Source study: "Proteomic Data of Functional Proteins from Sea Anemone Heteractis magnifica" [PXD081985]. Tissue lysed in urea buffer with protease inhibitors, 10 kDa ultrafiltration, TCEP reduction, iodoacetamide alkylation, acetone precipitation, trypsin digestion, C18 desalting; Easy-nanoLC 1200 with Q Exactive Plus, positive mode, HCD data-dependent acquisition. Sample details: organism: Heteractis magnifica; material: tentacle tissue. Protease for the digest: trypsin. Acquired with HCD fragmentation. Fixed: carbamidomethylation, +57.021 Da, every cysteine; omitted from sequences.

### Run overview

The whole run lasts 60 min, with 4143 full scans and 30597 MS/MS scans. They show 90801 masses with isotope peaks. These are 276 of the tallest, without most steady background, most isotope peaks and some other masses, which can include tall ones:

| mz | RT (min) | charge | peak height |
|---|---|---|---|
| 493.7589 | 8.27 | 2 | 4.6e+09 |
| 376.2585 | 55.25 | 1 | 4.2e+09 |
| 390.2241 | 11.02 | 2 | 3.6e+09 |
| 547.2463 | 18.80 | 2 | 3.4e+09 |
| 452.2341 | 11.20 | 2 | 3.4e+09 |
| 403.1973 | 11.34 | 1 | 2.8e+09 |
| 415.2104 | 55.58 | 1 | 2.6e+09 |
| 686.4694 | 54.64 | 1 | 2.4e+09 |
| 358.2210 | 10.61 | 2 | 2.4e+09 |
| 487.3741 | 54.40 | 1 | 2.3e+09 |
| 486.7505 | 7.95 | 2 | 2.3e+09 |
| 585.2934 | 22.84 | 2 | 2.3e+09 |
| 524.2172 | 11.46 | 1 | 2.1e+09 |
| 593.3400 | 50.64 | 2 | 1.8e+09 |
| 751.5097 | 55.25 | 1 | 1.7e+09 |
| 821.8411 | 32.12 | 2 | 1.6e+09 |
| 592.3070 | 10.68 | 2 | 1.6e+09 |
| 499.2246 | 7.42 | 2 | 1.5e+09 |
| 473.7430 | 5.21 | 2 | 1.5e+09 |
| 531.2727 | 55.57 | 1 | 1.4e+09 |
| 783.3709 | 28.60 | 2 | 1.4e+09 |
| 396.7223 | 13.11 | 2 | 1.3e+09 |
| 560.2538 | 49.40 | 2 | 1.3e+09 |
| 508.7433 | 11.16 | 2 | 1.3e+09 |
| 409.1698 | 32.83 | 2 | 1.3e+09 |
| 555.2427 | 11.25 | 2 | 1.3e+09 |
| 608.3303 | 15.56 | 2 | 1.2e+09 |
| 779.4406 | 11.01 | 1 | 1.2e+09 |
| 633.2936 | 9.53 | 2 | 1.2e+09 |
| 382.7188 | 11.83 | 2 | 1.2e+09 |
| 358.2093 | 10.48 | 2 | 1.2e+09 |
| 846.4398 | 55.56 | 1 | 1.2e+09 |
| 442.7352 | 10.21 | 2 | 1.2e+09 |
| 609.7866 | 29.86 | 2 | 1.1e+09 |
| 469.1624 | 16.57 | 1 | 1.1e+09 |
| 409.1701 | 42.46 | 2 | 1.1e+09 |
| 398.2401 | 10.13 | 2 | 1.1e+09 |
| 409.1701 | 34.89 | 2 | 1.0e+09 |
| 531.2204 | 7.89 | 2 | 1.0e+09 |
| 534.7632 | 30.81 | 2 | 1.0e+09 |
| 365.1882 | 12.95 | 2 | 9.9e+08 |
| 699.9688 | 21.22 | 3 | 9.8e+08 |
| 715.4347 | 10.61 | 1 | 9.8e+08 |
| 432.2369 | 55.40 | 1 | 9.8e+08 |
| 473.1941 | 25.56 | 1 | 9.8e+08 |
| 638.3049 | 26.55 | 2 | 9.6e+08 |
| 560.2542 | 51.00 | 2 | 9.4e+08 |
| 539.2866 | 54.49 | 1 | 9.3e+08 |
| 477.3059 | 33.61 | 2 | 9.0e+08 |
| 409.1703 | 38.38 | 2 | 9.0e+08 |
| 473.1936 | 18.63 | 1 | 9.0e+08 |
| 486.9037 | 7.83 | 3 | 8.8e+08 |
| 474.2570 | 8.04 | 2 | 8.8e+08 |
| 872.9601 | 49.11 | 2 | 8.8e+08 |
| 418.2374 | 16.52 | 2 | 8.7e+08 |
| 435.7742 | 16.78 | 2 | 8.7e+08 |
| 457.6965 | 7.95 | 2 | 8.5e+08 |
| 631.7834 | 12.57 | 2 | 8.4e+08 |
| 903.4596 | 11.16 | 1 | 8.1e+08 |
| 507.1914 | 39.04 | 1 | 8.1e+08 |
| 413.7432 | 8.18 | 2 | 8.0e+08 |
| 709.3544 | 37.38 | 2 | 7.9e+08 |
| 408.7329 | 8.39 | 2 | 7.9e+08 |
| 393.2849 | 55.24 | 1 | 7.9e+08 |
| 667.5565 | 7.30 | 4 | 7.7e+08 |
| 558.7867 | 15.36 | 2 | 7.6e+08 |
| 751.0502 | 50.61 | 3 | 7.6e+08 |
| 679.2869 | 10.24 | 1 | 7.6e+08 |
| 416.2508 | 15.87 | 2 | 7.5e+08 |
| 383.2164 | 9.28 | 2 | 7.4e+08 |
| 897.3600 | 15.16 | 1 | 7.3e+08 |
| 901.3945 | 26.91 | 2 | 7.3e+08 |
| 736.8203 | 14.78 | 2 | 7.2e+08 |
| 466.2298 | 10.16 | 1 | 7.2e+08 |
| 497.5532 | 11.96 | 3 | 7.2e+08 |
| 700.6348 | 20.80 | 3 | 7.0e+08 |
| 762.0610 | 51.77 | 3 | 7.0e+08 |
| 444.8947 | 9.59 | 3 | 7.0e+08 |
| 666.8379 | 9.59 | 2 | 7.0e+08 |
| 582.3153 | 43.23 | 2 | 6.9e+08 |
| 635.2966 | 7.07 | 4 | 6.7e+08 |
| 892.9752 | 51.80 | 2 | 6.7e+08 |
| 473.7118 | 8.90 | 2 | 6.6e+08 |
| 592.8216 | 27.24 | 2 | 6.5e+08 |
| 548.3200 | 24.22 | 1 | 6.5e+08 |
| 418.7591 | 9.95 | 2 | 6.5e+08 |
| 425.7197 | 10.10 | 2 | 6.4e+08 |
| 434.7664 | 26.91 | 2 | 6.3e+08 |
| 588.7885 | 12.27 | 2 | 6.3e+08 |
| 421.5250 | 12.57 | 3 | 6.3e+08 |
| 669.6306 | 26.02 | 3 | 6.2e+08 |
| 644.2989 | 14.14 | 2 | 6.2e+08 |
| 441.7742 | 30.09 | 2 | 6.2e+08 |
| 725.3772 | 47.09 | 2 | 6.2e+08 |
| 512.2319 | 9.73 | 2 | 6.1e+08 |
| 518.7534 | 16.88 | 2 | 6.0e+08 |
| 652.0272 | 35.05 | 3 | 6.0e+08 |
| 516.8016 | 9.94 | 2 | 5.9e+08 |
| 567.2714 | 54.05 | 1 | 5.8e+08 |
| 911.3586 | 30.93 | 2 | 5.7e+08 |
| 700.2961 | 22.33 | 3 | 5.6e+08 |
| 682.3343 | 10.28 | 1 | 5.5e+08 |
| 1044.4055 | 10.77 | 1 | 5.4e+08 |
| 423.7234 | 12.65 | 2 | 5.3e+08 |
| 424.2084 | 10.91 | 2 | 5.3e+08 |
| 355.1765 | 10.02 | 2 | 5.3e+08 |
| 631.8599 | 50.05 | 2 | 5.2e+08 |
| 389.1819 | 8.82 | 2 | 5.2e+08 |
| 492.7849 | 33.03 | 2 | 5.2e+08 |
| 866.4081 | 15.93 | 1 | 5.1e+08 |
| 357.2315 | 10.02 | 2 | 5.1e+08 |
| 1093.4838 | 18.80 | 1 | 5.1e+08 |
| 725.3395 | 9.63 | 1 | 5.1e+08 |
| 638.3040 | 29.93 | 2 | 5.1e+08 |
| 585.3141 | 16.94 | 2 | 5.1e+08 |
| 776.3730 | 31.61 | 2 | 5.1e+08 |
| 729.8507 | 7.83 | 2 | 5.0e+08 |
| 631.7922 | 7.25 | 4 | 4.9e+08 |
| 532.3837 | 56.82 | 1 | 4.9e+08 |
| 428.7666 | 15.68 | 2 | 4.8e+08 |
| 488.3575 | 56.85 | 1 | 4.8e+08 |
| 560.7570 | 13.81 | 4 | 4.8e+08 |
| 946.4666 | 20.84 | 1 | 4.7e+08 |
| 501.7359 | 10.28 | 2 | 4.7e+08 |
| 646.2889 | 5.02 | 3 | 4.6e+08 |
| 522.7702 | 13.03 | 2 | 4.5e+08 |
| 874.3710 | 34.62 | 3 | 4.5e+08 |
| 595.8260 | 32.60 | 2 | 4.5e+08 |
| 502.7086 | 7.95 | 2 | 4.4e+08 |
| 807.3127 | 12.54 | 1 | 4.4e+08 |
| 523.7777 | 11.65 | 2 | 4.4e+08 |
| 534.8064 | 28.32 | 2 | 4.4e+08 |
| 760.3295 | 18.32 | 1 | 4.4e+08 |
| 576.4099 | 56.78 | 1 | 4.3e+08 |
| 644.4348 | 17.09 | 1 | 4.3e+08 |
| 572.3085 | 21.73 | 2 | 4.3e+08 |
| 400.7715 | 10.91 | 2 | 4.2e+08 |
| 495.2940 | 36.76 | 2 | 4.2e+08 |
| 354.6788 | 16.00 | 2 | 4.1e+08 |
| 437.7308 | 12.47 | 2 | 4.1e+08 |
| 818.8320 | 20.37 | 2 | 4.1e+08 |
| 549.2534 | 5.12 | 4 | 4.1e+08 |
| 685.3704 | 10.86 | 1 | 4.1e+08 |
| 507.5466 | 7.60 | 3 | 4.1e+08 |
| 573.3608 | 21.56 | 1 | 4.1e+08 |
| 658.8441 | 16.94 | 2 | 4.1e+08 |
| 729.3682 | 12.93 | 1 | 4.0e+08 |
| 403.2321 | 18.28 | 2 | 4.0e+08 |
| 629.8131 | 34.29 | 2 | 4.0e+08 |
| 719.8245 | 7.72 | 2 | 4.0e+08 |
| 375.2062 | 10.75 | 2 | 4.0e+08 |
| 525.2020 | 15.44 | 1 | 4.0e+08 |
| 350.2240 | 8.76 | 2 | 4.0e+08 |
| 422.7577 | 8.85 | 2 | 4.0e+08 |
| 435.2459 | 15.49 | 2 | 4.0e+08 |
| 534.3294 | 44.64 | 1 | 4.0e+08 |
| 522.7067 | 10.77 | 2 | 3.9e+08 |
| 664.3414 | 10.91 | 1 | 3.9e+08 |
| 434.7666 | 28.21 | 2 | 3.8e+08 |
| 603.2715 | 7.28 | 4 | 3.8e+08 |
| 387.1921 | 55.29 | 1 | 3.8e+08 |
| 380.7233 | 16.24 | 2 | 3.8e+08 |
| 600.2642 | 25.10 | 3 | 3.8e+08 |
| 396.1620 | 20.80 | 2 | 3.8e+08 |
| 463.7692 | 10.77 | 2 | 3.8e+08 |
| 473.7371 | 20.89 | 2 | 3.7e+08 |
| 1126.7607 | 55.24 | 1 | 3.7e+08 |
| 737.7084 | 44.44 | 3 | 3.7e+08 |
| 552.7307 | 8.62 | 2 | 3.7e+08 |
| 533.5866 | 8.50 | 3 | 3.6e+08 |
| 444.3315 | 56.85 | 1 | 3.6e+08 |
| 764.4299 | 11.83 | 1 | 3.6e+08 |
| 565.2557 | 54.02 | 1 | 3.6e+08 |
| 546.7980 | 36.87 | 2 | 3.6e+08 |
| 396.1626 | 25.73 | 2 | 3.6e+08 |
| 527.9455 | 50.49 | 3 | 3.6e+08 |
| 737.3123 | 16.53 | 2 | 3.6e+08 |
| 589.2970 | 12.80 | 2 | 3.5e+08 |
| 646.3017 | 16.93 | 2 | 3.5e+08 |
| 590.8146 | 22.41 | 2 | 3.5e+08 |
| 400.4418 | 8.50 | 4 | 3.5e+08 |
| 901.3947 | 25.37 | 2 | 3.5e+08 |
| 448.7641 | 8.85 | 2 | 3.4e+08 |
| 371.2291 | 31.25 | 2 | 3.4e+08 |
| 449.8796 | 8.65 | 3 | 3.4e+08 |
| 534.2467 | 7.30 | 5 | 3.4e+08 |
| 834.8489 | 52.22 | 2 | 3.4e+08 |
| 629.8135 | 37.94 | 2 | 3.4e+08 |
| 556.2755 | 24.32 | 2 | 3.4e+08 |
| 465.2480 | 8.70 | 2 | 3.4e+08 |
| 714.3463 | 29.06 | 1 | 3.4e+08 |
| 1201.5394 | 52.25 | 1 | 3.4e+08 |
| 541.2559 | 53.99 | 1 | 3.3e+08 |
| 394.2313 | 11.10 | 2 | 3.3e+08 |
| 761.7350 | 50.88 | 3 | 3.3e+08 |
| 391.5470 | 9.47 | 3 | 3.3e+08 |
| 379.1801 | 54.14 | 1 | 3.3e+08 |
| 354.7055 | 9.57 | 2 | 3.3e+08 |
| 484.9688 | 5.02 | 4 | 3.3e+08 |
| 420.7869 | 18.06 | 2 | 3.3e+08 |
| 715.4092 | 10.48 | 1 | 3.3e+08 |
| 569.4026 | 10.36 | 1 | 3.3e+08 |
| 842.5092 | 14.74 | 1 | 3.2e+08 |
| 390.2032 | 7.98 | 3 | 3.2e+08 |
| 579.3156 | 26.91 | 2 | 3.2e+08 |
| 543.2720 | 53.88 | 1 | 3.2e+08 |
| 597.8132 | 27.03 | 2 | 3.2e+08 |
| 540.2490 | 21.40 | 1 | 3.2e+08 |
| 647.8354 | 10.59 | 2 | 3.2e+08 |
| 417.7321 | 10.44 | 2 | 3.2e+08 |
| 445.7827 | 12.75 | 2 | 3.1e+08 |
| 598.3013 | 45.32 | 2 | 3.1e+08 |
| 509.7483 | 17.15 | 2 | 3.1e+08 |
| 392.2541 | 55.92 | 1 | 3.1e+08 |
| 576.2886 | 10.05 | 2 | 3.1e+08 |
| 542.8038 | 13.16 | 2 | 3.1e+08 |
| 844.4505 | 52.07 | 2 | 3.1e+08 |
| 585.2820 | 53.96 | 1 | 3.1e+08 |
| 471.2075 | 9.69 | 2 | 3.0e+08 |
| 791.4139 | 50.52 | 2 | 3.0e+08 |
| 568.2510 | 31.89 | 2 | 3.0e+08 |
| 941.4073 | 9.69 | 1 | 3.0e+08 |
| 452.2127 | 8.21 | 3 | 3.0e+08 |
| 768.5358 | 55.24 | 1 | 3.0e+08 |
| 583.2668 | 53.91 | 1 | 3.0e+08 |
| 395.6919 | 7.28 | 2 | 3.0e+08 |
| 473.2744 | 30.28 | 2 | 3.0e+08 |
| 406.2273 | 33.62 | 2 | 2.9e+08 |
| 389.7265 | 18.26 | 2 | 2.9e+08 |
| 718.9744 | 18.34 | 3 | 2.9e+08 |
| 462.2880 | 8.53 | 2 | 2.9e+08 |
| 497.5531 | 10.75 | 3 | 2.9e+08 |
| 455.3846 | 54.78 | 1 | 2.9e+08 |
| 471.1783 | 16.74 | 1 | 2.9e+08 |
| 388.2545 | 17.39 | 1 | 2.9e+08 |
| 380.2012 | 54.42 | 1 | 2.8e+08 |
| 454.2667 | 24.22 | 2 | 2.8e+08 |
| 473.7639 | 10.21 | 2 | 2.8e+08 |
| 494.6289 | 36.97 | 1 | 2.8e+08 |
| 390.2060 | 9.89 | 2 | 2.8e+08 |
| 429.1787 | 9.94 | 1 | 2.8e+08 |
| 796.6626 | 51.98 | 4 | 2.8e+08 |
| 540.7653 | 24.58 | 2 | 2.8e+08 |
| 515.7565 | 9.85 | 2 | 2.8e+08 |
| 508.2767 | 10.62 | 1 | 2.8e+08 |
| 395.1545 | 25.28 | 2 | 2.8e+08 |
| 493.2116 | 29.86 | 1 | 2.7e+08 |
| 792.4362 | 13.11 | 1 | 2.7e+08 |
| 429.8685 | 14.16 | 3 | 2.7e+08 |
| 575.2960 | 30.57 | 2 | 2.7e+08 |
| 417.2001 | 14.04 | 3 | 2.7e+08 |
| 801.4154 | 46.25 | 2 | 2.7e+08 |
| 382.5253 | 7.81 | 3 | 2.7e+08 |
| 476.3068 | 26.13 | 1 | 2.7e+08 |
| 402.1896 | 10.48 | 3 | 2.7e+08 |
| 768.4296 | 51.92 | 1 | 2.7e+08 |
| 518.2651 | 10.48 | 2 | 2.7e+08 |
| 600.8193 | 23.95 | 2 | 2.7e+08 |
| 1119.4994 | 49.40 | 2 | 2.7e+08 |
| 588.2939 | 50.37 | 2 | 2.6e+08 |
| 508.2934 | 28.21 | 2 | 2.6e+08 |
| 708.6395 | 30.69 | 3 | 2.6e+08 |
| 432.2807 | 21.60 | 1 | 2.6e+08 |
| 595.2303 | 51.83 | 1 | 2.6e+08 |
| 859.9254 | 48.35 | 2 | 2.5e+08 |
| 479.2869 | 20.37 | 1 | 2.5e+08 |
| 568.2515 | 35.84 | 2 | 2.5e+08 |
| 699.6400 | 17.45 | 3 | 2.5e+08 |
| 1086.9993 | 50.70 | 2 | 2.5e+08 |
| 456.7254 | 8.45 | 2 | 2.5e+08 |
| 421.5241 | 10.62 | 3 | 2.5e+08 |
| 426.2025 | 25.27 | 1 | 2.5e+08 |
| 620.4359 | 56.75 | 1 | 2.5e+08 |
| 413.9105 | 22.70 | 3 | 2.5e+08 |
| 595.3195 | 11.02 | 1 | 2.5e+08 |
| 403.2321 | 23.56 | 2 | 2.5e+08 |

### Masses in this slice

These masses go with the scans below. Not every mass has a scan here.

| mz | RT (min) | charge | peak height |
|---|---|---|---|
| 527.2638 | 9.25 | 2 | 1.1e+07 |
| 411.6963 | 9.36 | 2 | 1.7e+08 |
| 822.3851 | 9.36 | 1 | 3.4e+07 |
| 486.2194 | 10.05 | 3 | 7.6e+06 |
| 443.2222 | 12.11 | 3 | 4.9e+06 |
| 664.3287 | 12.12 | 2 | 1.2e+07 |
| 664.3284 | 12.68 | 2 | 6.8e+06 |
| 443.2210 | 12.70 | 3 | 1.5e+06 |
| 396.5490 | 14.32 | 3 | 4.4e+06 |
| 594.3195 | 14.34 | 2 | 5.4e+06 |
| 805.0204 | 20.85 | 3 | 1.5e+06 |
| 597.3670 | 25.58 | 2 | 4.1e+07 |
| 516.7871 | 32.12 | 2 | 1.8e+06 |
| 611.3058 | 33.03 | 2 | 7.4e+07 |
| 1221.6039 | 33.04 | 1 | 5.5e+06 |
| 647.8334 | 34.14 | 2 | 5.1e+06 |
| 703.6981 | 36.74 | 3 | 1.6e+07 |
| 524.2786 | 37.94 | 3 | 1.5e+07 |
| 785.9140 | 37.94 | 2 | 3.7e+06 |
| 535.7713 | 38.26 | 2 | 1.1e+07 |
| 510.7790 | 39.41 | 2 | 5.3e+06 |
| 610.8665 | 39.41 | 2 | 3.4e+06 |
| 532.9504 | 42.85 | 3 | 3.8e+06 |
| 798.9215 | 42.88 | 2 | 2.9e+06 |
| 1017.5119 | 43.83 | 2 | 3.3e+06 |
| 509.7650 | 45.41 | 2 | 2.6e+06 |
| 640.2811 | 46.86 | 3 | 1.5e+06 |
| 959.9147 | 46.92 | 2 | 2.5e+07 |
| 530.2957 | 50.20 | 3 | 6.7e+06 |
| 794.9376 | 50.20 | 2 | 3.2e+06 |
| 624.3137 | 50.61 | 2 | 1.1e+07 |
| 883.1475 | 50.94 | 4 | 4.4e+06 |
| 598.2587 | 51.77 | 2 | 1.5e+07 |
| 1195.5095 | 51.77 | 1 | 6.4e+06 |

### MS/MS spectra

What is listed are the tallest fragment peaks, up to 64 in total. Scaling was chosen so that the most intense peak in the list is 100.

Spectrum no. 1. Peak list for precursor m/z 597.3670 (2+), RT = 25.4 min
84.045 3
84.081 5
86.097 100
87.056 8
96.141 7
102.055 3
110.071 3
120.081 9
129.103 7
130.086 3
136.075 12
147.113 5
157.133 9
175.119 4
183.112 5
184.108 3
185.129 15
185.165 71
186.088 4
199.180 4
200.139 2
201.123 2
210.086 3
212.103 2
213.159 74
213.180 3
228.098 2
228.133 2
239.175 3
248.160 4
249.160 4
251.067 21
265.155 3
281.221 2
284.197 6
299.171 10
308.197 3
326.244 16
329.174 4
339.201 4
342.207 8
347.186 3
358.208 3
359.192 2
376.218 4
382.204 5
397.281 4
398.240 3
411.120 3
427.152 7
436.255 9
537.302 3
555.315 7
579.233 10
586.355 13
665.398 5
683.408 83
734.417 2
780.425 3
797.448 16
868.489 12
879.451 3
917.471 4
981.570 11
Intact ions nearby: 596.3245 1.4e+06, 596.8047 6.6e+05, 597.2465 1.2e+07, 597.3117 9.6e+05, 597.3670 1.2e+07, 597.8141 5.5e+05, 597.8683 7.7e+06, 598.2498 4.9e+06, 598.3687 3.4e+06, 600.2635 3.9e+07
Candidate peptides: {"LVLANPPLQTK": "very high, 99%"}
Annotated peaks:
84.045  immonium Q-17
84.081  immonium K-17
86.097  immonium L/I
87.056  immonium N
129.103  y1-18
130.086  y1-17
147.113  y1
157.133  internal-LA-28
184.108  internal-NP-28
185.129  internal-LA
185.165  a2
186.088  internal-AN
212.103  internal-NP
213.159  b2
248.160  y2
284.197  internal-VLA
299.171  internal-LAN
308.197  internal-PPL
326.244  b3
339.201  internal-PLQ
342.207  y6^2
358.208  y3-18
359.192  y3-17
376.218  y3
397.281  b4
398.240  internal-VLAN
436.255  internal-PPLQ
537.302  internal-PPLQT
586.355  y5
665.398  y6-18
683.408  y6
780.425  y7-17
797.448  y7
868.489  y8
981.570  y9

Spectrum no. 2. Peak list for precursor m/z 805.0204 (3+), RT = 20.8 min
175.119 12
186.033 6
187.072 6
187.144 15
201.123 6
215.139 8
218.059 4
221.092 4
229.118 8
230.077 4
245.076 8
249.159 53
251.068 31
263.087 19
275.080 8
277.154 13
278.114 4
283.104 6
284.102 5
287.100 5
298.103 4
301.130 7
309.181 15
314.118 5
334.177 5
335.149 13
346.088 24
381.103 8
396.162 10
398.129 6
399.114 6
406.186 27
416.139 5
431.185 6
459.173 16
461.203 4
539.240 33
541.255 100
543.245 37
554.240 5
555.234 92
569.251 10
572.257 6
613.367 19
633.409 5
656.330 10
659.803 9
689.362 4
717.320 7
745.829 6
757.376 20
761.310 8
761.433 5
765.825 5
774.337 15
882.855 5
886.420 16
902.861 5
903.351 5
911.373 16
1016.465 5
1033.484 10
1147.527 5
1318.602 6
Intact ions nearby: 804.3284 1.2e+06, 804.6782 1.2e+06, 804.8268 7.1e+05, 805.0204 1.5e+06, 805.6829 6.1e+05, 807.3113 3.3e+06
Candidate peptides: {"PFIYGGCEGNGNNFETLHACR": "very high, 99%"}
Annotated peaks:
175.119  y1
275.080  internal-GGC
278.114  internal-YGG
334.177  internal-IYG
335.149  y2
406.186  y3
543.245  y4
656.330  y5
659.803  y11^2
757.376  y6
886.420  y7
1016.465  y8-17
1033.484  y8
1147.527  y9
1318.602  y11

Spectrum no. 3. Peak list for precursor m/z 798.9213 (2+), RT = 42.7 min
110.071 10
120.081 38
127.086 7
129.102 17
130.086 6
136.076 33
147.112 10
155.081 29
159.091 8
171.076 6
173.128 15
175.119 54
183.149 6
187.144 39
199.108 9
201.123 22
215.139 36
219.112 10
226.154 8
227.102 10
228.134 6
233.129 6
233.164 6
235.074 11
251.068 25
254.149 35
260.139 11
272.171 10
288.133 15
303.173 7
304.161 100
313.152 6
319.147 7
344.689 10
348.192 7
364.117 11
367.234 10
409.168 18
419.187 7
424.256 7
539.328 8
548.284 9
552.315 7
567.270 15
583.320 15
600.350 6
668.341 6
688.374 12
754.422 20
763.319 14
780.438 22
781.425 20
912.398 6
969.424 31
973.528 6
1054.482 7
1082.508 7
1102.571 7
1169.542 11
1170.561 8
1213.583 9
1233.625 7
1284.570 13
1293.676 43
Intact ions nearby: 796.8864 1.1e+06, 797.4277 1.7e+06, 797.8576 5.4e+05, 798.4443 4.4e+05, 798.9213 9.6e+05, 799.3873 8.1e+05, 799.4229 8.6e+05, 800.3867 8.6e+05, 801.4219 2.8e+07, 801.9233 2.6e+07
Candidate peptides: {"(+26.02)-AGVLGQLEDLRDER": "high, 90%"}
Annotated peaks:
127.086  a2
155.081  b2
175.119  y1
226.154  a3
254.149  b3
304.161  y2
367.234  b4
419.187  y3
424.256  b5
552.315  b6
688.374  y5
1213.583  y10-17
1293.676  b12

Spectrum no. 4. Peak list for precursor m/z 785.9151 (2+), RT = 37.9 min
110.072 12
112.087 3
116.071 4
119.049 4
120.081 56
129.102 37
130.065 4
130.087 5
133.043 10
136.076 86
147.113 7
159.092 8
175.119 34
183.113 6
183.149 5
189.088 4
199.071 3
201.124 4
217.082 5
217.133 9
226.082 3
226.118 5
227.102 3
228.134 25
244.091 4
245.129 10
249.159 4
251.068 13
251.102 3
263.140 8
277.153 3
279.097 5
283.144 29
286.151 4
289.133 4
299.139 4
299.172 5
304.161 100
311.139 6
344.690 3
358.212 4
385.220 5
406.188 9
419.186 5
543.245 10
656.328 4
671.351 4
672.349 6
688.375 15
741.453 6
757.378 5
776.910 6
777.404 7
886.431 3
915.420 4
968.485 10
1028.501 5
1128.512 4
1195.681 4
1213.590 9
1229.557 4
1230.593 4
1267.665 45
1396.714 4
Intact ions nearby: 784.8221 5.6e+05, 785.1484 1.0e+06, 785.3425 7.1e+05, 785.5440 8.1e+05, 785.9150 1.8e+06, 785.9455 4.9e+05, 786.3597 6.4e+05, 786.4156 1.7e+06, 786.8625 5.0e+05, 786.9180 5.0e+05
Relative to scan 3, this peptide measures about 26.01 Da lighter. The peaks in common include that scan's y1, y2, y3 and y5. Shifted by that mass: scan 3's b3 to 228.134, b12 to 1267.665.
Candidate peptides: {"AGVLGQLEDLRDER": "high, 90%"}
Annotated peaks:
112.087  immonium R-17
175.119  y1
228.134  b3
286.151  y2-18
299.172  internal-LGQ
304.161  y2
385.220  internal-DLR
419.186  y3
671.351  y5-17
672.349  y11^2
688.375  y5
776.910  parent-18^2
777.404  parent-17^2
915.420  y7-17
1028.501  y8-17
1213.590  y10-17
1267.665  b12
1396.714  b13

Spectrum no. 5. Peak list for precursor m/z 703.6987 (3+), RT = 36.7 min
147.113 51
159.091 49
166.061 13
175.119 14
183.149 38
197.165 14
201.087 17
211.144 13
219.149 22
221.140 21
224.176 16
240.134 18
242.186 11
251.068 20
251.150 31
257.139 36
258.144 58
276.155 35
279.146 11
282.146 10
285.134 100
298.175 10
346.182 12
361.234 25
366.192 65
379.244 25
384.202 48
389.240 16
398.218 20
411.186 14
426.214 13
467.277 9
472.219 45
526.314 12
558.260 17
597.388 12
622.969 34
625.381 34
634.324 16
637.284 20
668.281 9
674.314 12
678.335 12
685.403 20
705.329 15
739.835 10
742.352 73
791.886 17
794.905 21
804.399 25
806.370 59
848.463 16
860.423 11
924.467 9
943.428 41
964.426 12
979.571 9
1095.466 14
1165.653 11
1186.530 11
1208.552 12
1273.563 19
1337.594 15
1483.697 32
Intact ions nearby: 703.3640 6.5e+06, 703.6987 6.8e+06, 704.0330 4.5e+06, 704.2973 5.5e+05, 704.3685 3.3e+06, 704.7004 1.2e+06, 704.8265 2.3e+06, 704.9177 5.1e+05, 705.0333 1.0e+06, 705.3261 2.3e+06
Candidate peptides: {"KIHFVPISGWHGDNMLEK with an M+1 precursor": "very high, 99%"}
Annotated peaks:
147.113  y1
159.091  immonium W
183.149  internal-PI-28
211.144  internal-PI
224.176  b2-18
242.186  b2
251.150  internal-IH
257.139  internal-HF-28
258.144  y2-18
276.155  y2
285.134  internal-HF
298.175  internal-PIS
361.234  b3-18
379.244  b3
384.202  internal-HFV
389.240  y3
398.218  internal-IHF
472.219  y8^2
526.314  b4
597.388  a5
622.969  y16^3
625.381  b5
634.324  y5
637.284  y11^2
678.335  internal-PISGWH
742.352  y13^2
791.886  y14^2
794.905  b14^2
806.370  y7
860.423  b15^2
943.428  y8
979.571  b9
1165.653  b10
1186.530  y10
1273.563  y11
1483.697  y13

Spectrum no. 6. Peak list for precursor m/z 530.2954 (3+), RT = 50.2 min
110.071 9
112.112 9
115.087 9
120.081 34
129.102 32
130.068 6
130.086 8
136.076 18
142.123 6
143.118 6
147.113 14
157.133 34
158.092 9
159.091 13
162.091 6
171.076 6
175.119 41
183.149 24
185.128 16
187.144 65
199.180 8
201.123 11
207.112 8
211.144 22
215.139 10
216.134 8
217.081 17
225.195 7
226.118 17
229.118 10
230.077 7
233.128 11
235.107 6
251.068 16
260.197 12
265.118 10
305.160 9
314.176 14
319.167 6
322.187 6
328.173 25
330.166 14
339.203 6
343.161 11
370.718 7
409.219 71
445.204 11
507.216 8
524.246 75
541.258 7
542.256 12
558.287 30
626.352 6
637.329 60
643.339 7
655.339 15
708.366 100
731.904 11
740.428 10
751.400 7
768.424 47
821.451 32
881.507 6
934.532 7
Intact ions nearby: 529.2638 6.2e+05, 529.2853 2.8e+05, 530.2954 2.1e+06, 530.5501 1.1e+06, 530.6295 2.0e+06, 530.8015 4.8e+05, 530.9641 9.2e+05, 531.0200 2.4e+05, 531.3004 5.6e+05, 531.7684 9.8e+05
Candidate peptides: {"SKNDLPLIAIDSFR": "very high, 98%"}
Annotated peaks:
120.081  immonium F
157.133  internal-IA-28
158.092  y1-17
175.119  y1
183.149  internal-LP-28
185.128  internal-IA
201.123  internal-DL-28
207.112  internal-SF-28
211.144  internal-LP
216.134  b2
229.118  internal-DL
230.077  internal-ND
235.107  internal-SF
305.160  y2-17
319.167  y5^2
322.187  y2
328.173  b6^2
343.161  internal-NDL
409.219  y3
445.204  b4
507.216  y4-17
524.246  y4
541.258  b5-17
558.287  b5
637.329  y5
655.339  b6
708.366  y6
740.428  a7
751.400  b7-17
768.424  b7
821.451  y7
881.507  b8
934.532  y8

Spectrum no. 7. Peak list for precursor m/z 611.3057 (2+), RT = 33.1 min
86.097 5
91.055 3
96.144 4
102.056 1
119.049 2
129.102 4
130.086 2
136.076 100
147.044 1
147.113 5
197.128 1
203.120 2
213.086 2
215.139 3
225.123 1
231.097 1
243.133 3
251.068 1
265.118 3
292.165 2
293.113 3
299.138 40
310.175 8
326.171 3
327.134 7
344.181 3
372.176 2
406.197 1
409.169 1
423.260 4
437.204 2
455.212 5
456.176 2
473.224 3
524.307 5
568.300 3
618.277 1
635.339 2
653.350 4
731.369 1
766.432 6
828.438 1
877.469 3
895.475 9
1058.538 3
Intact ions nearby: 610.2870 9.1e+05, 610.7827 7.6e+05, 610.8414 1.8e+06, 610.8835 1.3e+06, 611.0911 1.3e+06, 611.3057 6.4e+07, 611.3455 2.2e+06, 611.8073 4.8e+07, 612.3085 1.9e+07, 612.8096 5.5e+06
Candidate peptides: {"YYEIETLYK": "very high, 99%"}
Annotated peaks:
86.097  immonium L/I
102.056  immonium E
129.102  y1-18
130.086  y1-17
136.076  immonium Y
147.113  y1
197.128  internal-TL-18
213.086  internal-ET-18
215.139  internal-TL
225.123  internal-EI-18
231.097  internal-ET
243.133  internal-EI
265.118  internal-YE-28
292.165  y2-18
293.113  internal-YE
299.138  a2
310.175  y2
326.171  internal-IET-18
327.134  b2
344.181  internal-IET
372.176  internal-EIE
406.197  internal-YEI
423.260  y3
456.176  b3
473.224  internal-EIET
524.307  y4
635.339  y5-18
653.350  y5
766.432  y6
877.469  y7-18
895.475  y7
1058.538  y8

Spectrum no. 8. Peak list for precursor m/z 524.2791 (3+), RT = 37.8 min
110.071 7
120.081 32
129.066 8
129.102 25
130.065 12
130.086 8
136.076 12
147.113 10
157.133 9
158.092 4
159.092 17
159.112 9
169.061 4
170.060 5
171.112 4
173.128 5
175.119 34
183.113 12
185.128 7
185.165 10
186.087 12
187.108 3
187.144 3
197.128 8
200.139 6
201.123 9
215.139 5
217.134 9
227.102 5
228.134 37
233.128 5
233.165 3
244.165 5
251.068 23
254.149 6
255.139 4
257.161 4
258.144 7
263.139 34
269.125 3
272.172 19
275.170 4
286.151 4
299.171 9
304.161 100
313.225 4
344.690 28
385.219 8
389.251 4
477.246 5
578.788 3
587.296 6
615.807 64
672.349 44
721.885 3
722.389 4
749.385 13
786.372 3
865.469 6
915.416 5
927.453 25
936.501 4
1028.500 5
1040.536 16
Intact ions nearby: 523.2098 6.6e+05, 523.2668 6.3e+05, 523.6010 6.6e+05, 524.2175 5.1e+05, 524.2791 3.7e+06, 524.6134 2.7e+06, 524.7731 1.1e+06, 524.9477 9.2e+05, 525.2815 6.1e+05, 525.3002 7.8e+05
The same neutral mass as scan 4, in a different charge state and at about the same time. The peaks in common include scan 4's b3, y1, y2 and y11^2.
Candidate peptides: {"AGVLGQLEDLRDER": "very high, 99%"}
Annotated peaks:
129.066  b2
158.092  y1-17
171.112  internal-LG
175.119  y1
186.087  internal-GQ
200.139  a3
228.134  b3
286.151  y2-18
299.171  internal-LGQ
304.161  y2
344.690  y5^2
385.219  internal-DLR
578.788  y9-17^2
587.296  y9^2
615.807  y10^2
672.349  y11^2
721.885  y12^2
722.389  y12^2 isotope
786.372  y6-17
915.416  y7-17
1028.500  y8-17

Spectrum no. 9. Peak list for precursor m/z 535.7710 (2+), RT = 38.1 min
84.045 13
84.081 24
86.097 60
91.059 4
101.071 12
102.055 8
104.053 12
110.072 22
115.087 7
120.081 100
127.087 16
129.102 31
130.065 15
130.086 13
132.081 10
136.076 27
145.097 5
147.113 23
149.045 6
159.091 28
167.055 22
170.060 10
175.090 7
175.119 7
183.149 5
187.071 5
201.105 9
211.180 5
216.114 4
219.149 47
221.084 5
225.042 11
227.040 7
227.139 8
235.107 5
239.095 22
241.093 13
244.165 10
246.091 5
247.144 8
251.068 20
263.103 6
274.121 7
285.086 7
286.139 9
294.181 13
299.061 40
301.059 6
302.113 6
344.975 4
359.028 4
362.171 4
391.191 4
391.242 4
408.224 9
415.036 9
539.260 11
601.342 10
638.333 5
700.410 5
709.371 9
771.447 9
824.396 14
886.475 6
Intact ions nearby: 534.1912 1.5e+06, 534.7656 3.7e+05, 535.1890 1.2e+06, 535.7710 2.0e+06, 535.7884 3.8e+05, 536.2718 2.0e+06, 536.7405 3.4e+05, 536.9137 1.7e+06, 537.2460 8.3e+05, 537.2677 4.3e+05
Candidate peptides: {"VFDAVMNFK": "very high, 99%"}
Annotated peaks:
84.081  immonium K-17
104.053  immonium M
120.081  immonium F
129.102  y1-18
130.086  y1-17
147.113  y1
219.149  a2
247.144  b2
286.139  internal-DAV
294.181  y2
362.171  b3
408.224  y3
539.260  y4
638.333  y5
709.371  y6
824.396  y7

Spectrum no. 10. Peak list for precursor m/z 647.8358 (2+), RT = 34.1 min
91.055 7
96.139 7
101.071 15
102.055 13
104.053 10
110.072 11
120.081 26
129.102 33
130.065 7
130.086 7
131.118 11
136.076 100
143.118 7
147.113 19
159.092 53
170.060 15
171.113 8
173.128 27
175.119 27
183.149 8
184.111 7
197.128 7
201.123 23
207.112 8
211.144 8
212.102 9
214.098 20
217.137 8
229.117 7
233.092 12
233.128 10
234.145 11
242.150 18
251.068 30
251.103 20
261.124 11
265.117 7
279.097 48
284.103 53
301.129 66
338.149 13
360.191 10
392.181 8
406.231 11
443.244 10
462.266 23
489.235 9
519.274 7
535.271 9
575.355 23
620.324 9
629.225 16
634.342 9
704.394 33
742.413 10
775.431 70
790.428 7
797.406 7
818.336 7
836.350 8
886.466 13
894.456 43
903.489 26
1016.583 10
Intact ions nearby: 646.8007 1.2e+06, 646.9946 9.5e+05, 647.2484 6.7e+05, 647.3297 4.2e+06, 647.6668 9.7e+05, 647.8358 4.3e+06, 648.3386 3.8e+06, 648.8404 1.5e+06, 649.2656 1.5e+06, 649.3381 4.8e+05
Candidate peptides: {"YDLQAEISTVR": "very high, 99%"}
Annotated peaks:
101.071  immonium Q
102.055  immonium E
136.076  immonium Y
175.119  y1
251.103  a2
279.097  b2
392.181  b3
443.244  y8-18^2
462.266  y4
575.355  y5
704.394  y6
775.431  y7
886.466  y8-17
903.489  y8
1016.583  y9

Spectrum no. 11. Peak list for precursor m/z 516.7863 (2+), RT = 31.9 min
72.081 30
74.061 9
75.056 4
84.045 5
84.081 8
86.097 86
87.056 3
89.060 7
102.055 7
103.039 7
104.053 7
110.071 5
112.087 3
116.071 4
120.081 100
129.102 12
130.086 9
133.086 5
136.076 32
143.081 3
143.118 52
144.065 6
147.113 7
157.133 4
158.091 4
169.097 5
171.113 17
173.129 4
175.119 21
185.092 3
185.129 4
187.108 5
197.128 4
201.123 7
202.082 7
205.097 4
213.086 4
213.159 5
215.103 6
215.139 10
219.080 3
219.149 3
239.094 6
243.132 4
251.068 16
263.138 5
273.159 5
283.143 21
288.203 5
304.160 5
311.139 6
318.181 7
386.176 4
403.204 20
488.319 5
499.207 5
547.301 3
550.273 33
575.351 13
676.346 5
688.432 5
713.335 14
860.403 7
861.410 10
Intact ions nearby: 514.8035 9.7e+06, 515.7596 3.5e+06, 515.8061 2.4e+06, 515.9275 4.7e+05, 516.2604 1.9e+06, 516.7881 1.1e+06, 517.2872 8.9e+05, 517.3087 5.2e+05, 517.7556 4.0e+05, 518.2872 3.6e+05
Candidate peptides: {"(+42.01)-TSNLSTVIR": "moderate, 80%"}
Annotated peaks:
72.081  immonium V
74.061  immonium T
86.097  immonium L/I
87.056  immonium N
112.087  immonium R-17
116.071  a1
144.065  b1
158.091  y1-17
175.119  y1
213.086  b2-18
288.203  y2
488.319  y4
575.351  y5
688.432  y6

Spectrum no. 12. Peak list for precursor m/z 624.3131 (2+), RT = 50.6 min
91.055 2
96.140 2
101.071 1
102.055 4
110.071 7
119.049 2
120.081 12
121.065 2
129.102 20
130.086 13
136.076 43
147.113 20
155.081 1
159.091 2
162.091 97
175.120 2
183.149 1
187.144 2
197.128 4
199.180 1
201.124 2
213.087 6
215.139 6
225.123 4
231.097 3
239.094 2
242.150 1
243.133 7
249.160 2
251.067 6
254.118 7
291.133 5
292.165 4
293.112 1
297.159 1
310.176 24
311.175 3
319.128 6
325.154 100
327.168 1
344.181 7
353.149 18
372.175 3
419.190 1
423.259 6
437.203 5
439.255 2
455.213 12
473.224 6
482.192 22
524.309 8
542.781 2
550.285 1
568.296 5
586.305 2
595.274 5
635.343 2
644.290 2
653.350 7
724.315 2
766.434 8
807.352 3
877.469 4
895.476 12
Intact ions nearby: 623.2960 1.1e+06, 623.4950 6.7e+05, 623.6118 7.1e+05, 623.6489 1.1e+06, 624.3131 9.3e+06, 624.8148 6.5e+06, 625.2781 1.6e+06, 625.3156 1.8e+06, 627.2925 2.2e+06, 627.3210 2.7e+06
Against scan 7, the neutral mass is about 26.01 Da heavier. The peaks in common include that scan's y1, y2, y3, y4, y5, y6 and y7. Moved by the same mass: that scan's b2 to 353.149, b3 to 482.192.
Candidate peptides: {"(+26.02)-YYEIETLYK": "moderate, 80%"}
Annotated peaks:
102.055  immonium E
129.102  y1-18
130.086  y1-17
136.076  immonium Y
147.113  y1
162.091  a1
187.144  internal-TL-28
197.128  internal-TL-18
213.087  internal-ET-18
215.139  internal-TL
225.123  internal-EI-18
231.097  internal-ET
243.133  internal-EI
292.165  y2-18
293.112  internal-YE
310.176  y2
325.154  a2
344.181  internal-IET
353.149  b2
372.175  internal-EIE
423.259  y3
473.224  internal-EIET
482.192  b3
524.309  y4
595.274  b4
635.343  y5-18
653.350  y5
724.315  b5
766.434  y6
807.352  b6-18
877.469  y7-18
895.476  y7

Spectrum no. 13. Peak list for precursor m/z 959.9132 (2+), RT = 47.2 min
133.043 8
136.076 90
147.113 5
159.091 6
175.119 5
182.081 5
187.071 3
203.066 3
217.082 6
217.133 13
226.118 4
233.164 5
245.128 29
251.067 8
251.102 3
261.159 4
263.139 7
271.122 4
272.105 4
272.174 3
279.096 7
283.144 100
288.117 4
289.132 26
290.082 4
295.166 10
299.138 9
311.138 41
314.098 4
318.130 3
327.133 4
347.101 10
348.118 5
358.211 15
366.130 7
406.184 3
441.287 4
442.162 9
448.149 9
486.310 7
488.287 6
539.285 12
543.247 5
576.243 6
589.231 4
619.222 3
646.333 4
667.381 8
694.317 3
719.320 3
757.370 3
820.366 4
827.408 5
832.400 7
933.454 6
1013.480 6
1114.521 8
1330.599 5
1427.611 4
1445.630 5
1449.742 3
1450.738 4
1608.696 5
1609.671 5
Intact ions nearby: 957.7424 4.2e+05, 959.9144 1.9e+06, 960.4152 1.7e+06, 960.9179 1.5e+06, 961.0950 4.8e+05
Candidate peptides: {"FYYDSETGECKPFIY": "very high, 99%"}
Annotated peaks:
133.043  immonium C(cam)
136.076  immonium Y
182.081  y1
187.071  internal-GE
203.066  internal-DS
217.082  internal-SE
217.133  internal-PF-28
233.164  internal-FI-28
245.128  internal-PF
251.102  internal-YD-28
261.159  internal-FI
279.096  internal-YD
283.144  a2
288.117  internal-ETG
289.132  internal-CK
290.082  internal-EC
295.166  y2
299.138  internal-YY-28
311.138  b2
318.130  internal-SET
327.133  internal-YY
347.101  internal-GEC
348.118  internal-YDS-18
358.211  internal-PFI
366.130  internal-YDS
442.162  internal-YYD
448.149  internal-TGEC
486.310  internal-KPFI
539.285  y4
589.231  b4
667.381  y5
827.408  y6
1013.480  y8
1114.521  y9
1330.599  y11
1427.611  y12-18
1445.630  y12
1608.696  y13

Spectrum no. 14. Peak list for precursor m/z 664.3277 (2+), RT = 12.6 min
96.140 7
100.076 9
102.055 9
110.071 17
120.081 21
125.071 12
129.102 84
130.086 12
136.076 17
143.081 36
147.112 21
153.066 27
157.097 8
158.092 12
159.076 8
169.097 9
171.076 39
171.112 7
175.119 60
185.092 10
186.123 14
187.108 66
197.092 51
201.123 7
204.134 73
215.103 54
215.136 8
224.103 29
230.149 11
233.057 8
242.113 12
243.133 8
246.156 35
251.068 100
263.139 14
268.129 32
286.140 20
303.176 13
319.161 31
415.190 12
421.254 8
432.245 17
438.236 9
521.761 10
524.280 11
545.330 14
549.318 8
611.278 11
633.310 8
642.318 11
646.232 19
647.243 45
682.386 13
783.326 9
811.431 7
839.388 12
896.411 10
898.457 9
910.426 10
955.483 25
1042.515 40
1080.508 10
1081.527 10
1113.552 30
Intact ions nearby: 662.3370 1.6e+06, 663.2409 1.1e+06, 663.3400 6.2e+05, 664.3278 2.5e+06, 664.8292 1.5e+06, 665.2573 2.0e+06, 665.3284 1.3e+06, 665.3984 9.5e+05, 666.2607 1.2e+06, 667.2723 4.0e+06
Candidate peptides: {"(+26.02)-TSASGSEHLLDGK": "high, 85%"}
Annotated peaks:
100.076  a1
102.055  immonium E
110.071  immonium H
129.102  y1-18
130.086  y1-17
147.112  y1
159.076  internal-SA
186.123  y2-18
187.108  a2
197.092  b2-18
204.134  y2
215.103  b2
268.129  b3-18
286.140  b3
319.161  y3
432.245  y4
521.761  y10^2
545.330  y5
682.386  y6
783.326  b8
811.431  y7
896.411  b9
898.457  y8
955.483  y9
1042.515  y10
1113.552  y11

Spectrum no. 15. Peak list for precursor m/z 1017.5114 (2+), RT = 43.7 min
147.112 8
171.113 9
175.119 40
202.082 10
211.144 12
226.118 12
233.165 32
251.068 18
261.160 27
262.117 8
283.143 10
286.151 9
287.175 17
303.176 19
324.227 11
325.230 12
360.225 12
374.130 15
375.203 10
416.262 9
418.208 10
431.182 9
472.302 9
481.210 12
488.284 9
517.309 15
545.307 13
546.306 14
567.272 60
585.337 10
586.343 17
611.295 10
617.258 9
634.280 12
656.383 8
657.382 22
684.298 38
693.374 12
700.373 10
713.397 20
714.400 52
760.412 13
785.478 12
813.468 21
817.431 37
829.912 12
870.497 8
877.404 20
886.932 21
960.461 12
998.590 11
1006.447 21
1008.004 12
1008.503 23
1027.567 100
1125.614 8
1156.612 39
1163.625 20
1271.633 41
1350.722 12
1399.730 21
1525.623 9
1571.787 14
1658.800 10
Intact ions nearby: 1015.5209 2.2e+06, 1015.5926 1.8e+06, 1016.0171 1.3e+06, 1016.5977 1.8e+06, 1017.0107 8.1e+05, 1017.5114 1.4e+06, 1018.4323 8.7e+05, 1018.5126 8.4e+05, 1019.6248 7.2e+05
Candidate peptides: {"LFNSGDKDEPLGGWTIQR with an M+1 precursor": "very high, 99%"}
Annotated peaks:
171.113  internal-LG
175.119  y1
202.082  internal-NS
211.144  internal-PL
233.165  a2
261.160  b2
262.117  internal-FN
286.151  y2-17
303.176  y2
374.130  internal-NSGD
375.203  b3
416.262  y3
517.309  y4
617.258  b6-17
634.280  b6
700.373  y12^2
760.412  y6
817.431  y7
829.912  y15^2
877.404  b8
886.932  y16^2
960.461  y17^2
1006.447  b9
1008.004  parent-18^2
1008.503  parent-17^2
1027.567  y9
1156.612  y10
1271.633  y11
1399.730  y12
1571.787  y14
1658.800  y15

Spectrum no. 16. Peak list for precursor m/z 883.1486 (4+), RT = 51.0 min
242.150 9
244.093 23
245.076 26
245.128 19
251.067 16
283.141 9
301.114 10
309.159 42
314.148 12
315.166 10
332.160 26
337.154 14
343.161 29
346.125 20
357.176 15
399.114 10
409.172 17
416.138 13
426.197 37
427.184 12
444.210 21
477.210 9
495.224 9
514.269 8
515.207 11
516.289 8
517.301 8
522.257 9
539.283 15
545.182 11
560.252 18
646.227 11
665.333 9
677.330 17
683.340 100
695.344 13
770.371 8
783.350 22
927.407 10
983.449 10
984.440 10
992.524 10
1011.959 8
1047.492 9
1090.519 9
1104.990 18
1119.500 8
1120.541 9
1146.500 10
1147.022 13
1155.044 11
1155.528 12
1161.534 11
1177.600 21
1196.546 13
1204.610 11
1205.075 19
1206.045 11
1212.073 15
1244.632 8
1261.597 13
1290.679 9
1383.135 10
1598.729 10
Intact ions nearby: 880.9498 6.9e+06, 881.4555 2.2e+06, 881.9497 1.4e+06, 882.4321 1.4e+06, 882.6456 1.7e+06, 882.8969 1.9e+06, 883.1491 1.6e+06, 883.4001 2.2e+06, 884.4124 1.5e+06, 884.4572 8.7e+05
Candidate peptides: {"DNLTLWTADHPSEEADRGETAVLQDVGNEDET with an M+2 precursor": "low, 60%"}
Annotated peaks:
301.114  internal-GNE
315.166  a3
343.161  b3
346.125  y3-18
357.176  internal-LQD
426.197  b4-18
427.184  b4-17
444.210  b4
539.283  b5-18
646.227  y6-18
1119.500  y10
1146.500  b21-18^2
1147.022  b21-17^2
1155.528  b21^2
1196.546  b22-17^2
1205.075  b22^2
1261.597  b23^2
1383.135  b25^2

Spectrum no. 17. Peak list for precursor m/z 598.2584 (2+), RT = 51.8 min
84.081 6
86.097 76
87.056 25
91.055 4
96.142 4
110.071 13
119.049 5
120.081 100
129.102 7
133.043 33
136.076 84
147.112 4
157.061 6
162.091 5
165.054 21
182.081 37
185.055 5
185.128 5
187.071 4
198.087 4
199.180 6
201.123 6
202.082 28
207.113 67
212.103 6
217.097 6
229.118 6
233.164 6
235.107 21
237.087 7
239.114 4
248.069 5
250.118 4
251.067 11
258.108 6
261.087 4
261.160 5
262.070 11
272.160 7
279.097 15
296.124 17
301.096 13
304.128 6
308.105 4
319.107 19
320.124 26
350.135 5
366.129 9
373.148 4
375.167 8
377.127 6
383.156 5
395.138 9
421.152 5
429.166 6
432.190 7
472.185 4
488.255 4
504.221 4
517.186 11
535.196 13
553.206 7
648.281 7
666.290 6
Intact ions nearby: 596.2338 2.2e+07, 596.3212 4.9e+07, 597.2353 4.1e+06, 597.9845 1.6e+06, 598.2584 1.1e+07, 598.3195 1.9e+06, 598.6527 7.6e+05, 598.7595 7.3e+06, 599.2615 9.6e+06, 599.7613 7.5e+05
Candidate peptides: {"SFCSALFSNY": "very high, 99%"}
Annotated peaks:
86.097  immonium L/I
87.056  immonium N
120.081  immonium F
133.043  immonium C(cam)
136.076  immonium Y
182.081  y1
185.128  internal-AL
202.082  internal-SN
207.113  a2
217.097  b2-18
233.164  internal-LF-28
235.107  b2
248.069  internal-CS
261.160  internal-LF
272.160  internal-SAL
279.097  y2-17
296.124  y2
301.096  internal-CSA-18
308.105  internal-FC
319.107  internal-CSA
366.129  y3-17
377.127  b3-18
383.156  y3
395.138  b3
432.190  internal-CSAL
535.196  b5-18
553.206  b5
648.281  b6-18
666.290  b6

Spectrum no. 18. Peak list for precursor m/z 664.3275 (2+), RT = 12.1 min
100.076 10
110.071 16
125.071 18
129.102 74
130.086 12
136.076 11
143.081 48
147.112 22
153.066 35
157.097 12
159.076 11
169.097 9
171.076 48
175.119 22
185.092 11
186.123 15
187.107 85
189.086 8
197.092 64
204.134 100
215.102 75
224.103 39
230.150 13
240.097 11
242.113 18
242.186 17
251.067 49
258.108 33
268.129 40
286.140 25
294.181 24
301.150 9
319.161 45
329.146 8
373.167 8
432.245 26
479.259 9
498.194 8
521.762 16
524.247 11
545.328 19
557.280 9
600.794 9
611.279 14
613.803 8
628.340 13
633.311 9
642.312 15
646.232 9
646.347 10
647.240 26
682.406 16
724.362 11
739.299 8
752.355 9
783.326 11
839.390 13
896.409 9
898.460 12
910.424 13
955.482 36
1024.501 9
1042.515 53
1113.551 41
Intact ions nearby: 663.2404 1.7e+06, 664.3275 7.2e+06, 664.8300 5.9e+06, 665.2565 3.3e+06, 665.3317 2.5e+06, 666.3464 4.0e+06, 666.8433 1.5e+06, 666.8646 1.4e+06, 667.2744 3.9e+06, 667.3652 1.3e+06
The same precursor as scan 14. Recurring here: that scan's y3, y4, y5, y8, y9, y10, y10^2 and y11.
Candidate peptides: {"(+26.02)-TSASGSEHLLDGK": "high, 85%"}
Annotated peaks:
100.076  a1
110.071  immonium H
129.102  y1-18
130.086  y1-17
147.112  y1
159.076  internal-SA
186.123  y2-18
187.107  a2
197.092  b2-18
204.134  y2
215.102  b2
268.129  b3-18
286.140  b3
301.150  y3-18
319.161  y3
373.167  b4
432.245  y4
479.259  internal-HLLD
521.762  y10^2
545.328  y5
557.280  y11^2
600.794  y12^2
783.326  b8
896.409  b9
898.460  y8
955.482  y9
1024.501  y10-18
1042.515  y10
1113.551  y11

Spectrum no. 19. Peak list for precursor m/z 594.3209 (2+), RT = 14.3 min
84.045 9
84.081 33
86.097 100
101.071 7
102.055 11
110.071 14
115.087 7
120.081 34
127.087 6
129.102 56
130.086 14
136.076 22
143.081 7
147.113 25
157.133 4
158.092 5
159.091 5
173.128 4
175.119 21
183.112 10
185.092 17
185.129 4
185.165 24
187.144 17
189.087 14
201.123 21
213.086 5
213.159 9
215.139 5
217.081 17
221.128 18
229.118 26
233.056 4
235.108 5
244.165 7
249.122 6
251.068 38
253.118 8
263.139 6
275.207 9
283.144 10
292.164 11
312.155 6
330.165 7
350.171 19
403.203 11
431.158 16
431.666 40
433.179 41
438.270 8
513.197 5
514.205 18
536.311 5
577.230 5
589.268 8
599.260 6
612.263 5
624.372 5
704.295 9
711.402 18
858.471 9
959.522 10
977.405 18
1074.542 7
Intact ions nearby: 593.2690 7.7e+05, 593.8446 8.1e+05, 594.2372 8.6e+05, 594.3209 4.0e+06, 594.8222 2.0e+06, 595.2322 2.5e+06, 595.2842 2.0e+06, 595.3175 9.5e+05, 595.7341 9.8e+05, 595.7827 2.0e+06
Candidate peptides: {"LDTFSSVYKK": "very high, 99%"}
Annotated peaks:
84.081  immonium K-17
86.097  immonium L/I
120.081  immonium F
129.102  y1-18
130.086  y1-17
136.076  immonium Y
147.113  y1
201.123  a2
229.118  b2
275.207  y2
312.155  b3-18
330.165  b3
350.171  internal-SVY
438.270  y3
624.372  y5
711.402  y6
858.471  y7
959.522  y8
1074.542  y9

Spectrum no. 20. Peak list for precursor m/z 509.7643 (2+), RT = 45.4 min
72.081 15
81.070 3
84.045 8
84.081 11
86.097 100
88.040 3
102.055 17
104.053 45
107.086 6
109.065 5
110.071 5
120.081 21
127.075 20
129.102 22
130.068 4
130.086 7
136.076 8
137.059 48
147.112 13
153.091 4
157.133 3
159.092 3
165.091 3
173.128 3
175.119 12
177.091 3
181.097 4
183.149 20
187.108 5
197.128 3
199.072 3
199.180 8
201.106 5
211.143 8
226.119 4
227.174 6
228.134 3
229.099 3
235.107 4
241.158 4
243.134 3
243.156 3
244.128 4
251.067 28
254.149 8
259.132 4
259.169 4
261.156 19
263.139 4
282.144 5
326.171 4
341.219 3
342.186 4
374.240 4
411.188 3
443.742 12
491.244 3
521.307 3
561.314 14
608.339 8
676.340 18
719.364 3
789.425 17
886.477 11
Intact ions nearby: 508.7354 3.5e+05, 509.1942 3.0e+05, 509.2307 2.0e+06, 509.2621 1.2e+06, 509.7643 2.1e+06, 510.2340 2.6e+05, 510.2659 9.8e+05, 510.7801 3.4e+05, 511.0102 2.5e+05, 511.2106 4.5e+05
Candidate peptides: {"(-17.03)-QGLESFINK": "very high, 99%"}
Annotated peaks:
84.045  a1
84.081  immonium K-17
86.097  immonium L/I
102.055  immonium E
120.081  immonium F
129.102  y1-18
130.086  y1-17
147.112  y1
244.128  y2-17
254.149  a3
261.156  y2
282.144  b3
374.240  y3
411.188  b4
521.307  y4
608.339  y5
719.364  y6-18

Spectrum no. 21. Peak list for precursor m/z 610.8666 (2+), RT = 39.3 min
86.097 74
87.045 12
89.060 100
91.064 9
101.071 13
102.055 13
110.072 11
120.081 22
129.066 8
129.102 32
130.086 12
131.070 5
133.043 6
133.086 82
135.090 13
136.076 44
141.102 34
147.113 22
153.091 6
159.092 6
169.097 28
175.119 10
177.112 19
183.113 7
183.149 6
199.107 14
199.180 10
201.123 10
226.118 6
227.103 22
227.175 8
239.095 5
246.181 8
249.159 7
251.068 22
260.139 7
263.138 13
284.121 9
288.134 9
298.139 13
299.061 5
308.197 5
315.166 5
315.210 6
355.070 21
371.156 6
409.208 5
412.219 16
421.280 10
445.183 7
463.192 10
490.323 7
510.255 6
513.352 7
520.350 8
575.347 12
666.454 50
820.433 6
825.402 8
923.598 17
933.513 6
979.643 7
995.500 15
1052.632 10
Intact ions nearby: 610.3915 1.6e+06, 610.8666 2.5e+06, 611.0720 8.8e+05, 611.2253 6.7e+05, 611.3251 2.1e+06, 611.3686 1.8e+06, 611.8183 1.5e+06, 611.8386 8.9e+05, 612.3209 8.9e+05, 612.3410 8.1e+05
Candidate peptides: {"APEGSLPPLLVK": "very high, 99%"}
Annotated peaks:
86.097  immonium L/I
102.055  immonium E
129.102  y1-18
130.086  y1-17
141.102  a2
147.113  y1
169.097  b2
246.181  y2
298.139  b3
308.197  internal-LPP
371.156  internal-PEGS
421.280  internal-LPPL
520.350  internal-PPLLV
575.347  y11^2
666.454  y6
923.598  y9
1052.632  y10

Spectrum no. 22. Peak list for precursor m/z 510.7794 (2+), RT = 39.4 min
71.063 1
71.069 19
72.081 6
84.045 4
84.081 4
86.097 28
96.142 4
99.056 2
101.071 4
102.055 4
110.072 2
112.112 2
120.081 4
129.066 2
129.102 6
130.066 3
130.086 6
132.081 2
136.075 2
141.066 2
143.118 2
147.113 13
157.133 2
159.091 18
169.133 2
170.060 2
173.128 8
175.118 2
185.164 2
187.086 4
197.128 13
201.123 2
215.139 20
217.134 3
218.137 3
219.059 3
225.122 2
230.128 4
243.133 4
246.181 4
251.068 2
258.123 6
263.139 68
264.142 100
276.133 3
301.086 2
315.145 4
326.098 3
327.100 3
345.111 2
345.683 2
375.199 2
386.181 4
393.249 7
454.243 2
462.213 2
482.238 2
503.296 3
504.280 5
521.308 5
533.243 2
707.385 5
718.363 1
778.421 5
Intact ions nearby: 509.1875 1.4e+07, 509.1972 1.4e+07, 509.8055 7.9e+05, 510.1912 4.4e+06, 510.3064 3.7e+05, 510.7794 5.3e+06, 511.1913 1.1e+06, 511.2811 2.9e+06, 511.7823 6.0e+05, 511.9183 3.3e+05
Candidate peptides: {"ELAWQFVK": "very high, 99%"}
Annotated peaks:
72.081  immonium V
84.045  immonium E-18
84.081  immonium K-17
86.097  immonium L/I
101.071  immonium Q
102.055  a1
120.081  immonium F
129.102  y1-18
130.086  y1-17
147.113  y1
159.091  immonium W
215.139  a2
225.122  b2-18
243.133  b2
246.181  y2
345.683  y5-17^2
375.199  internal-QFV
386.181  internal-AWQ
393.249  y3
462.213  internal-WQF
482.238  b4-18
503.296  y4-18
504.280  y4-17
521.308  y4
707.385  y5
778.421  y6

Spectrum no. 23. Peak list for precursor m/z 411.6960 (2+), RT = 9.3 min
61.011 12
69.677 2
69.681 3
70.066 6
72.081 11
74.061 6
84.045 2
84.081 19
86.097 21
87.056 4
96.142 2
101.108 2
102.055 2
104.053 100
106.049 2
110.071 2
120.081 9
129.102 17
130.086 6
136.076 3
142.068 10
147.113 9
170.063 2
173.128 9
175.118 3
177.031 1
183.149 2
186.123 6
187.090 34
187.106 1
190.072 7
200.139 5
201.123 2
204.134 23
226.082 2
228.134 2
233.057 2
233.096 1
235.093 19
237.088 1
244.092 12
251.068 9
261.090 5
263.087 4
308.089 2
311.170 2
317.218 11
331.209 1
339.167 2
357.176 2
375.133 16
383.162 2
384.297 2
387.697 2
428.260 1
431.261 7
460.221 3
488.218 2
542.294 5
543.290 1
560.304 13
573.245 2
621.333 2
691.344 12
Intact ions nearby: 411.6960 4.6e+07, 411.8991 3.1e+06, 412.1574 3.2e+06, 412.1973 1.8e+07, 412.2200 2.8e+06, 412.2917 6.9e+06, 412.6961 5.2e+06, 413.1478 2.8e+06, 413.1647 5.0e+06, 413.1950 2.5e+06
Candidate peptides: {"MMENIGK": "very high, 99%"}
Annotated peaks:
84.045  immonium E-18
84.081  immonium K-17
86.097  immonium L/I
87.056  immonium N
101.108  immonium K
102.055  immonium E
104.053  immonium M
129.102  y1-18
130.086  y1-17
147.113  y1
186.123  y2-18
187.106  y2-17
200.139  internal-NI-28
204.134  y2
226.082  internal-EN-18
228.134  internal-NI
233.096  internal-ME-28
235.093  a2
244.092  internal-EN
261.090  internal-ME
263.087  b2
317.218  y3
339.167  internal-ENI-18
357.176  internal-ENI
375.133  internal-MEN
431.261  y4
488.218  internal-MENI
542.294  y5-18
560.304  y5
691.344  y6

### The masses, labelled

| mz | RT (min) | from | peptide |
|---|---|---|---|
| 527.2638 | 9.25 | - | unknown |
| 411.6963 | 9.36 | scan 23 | MMENIGK |
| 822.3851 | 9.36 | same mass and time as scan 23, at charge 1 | MMENIGK |
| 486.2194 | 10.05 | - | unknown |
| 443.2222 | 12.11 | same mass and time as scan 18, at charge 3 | (+26.02)-TSASGSEHLLDGK |
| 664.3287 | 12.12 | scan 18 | (+26.02)-TSASGSEHLLDGK |
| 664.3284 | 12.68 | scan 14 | (+26.02)-TSASGSEHLLDGK |
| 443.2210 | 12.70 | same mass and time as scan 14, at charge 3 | (+26.02)-TSASGSEHLLDGK |
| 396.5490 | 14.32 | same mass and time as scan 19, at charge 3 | LDTFSSVYKK |
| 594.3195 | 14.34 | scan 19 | LDTFSSVYKK |
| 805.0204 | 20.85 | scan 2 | PFIYGGCEGNGNNFETLHACR |
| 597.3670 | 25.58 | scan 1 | LVLANPPLQTK |
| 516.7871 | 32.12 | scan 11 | (+42.01)-TSNLSTVIR (uncertain) |
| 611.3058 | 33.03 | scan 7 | YYEIETLYK |
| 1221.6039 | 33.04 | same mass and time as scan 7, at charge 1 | YYEIETLYK |
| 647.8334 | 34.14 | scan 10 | YDLQAEISTVR |
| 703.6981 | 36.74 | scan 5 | KIHFVPISGWHGDNMLEK with an M+1 precursor |
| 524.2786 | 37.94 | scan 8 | AGVLGQLEDLRDER |
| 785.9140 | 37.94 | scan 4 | AGVLGQLEDLRDER |
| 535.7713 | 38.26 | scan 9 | VFDAVMNFK |
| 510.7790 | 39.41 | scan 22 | ELAWQFVK |
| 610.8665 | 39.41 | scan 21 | APEGSLPPLLVK |
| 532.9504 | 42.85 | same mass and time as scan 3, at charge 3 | (+26.02)-AGVLGQLEDLRDER |
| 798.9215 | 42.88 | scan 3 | (+26.02)-AGVLGQLEDLRDER |
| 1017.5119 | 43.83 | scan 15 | LFNSGDKDEPLGGWTIQR with an M+1 precursor |
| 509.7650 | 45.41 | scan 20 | (-17.03)-QGLESFINK |
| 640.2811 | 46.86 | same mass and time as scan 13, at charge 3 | FYYDSETGECKPFIY |
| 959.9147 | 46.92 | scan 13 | FYYDSETGECKPFIY |
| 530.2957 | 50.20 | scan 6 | SKNDLPLIAIDSFR |
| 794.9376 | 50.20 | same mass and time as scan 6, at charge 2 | SKNDLPLIAIDSFR |
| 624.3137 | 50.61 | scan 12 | (+26.02)-YYEIETLYK (uncertain) |
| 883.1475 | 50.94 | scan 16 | DNLTLWTADHPSEEADRGETAVLQDVGNEDET with an M+2 precursor (uncertain) |
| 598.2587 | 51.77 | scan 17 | SFCSALFSNY |
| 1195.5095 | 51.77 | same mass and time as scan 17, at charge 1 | SFCSALFSNY |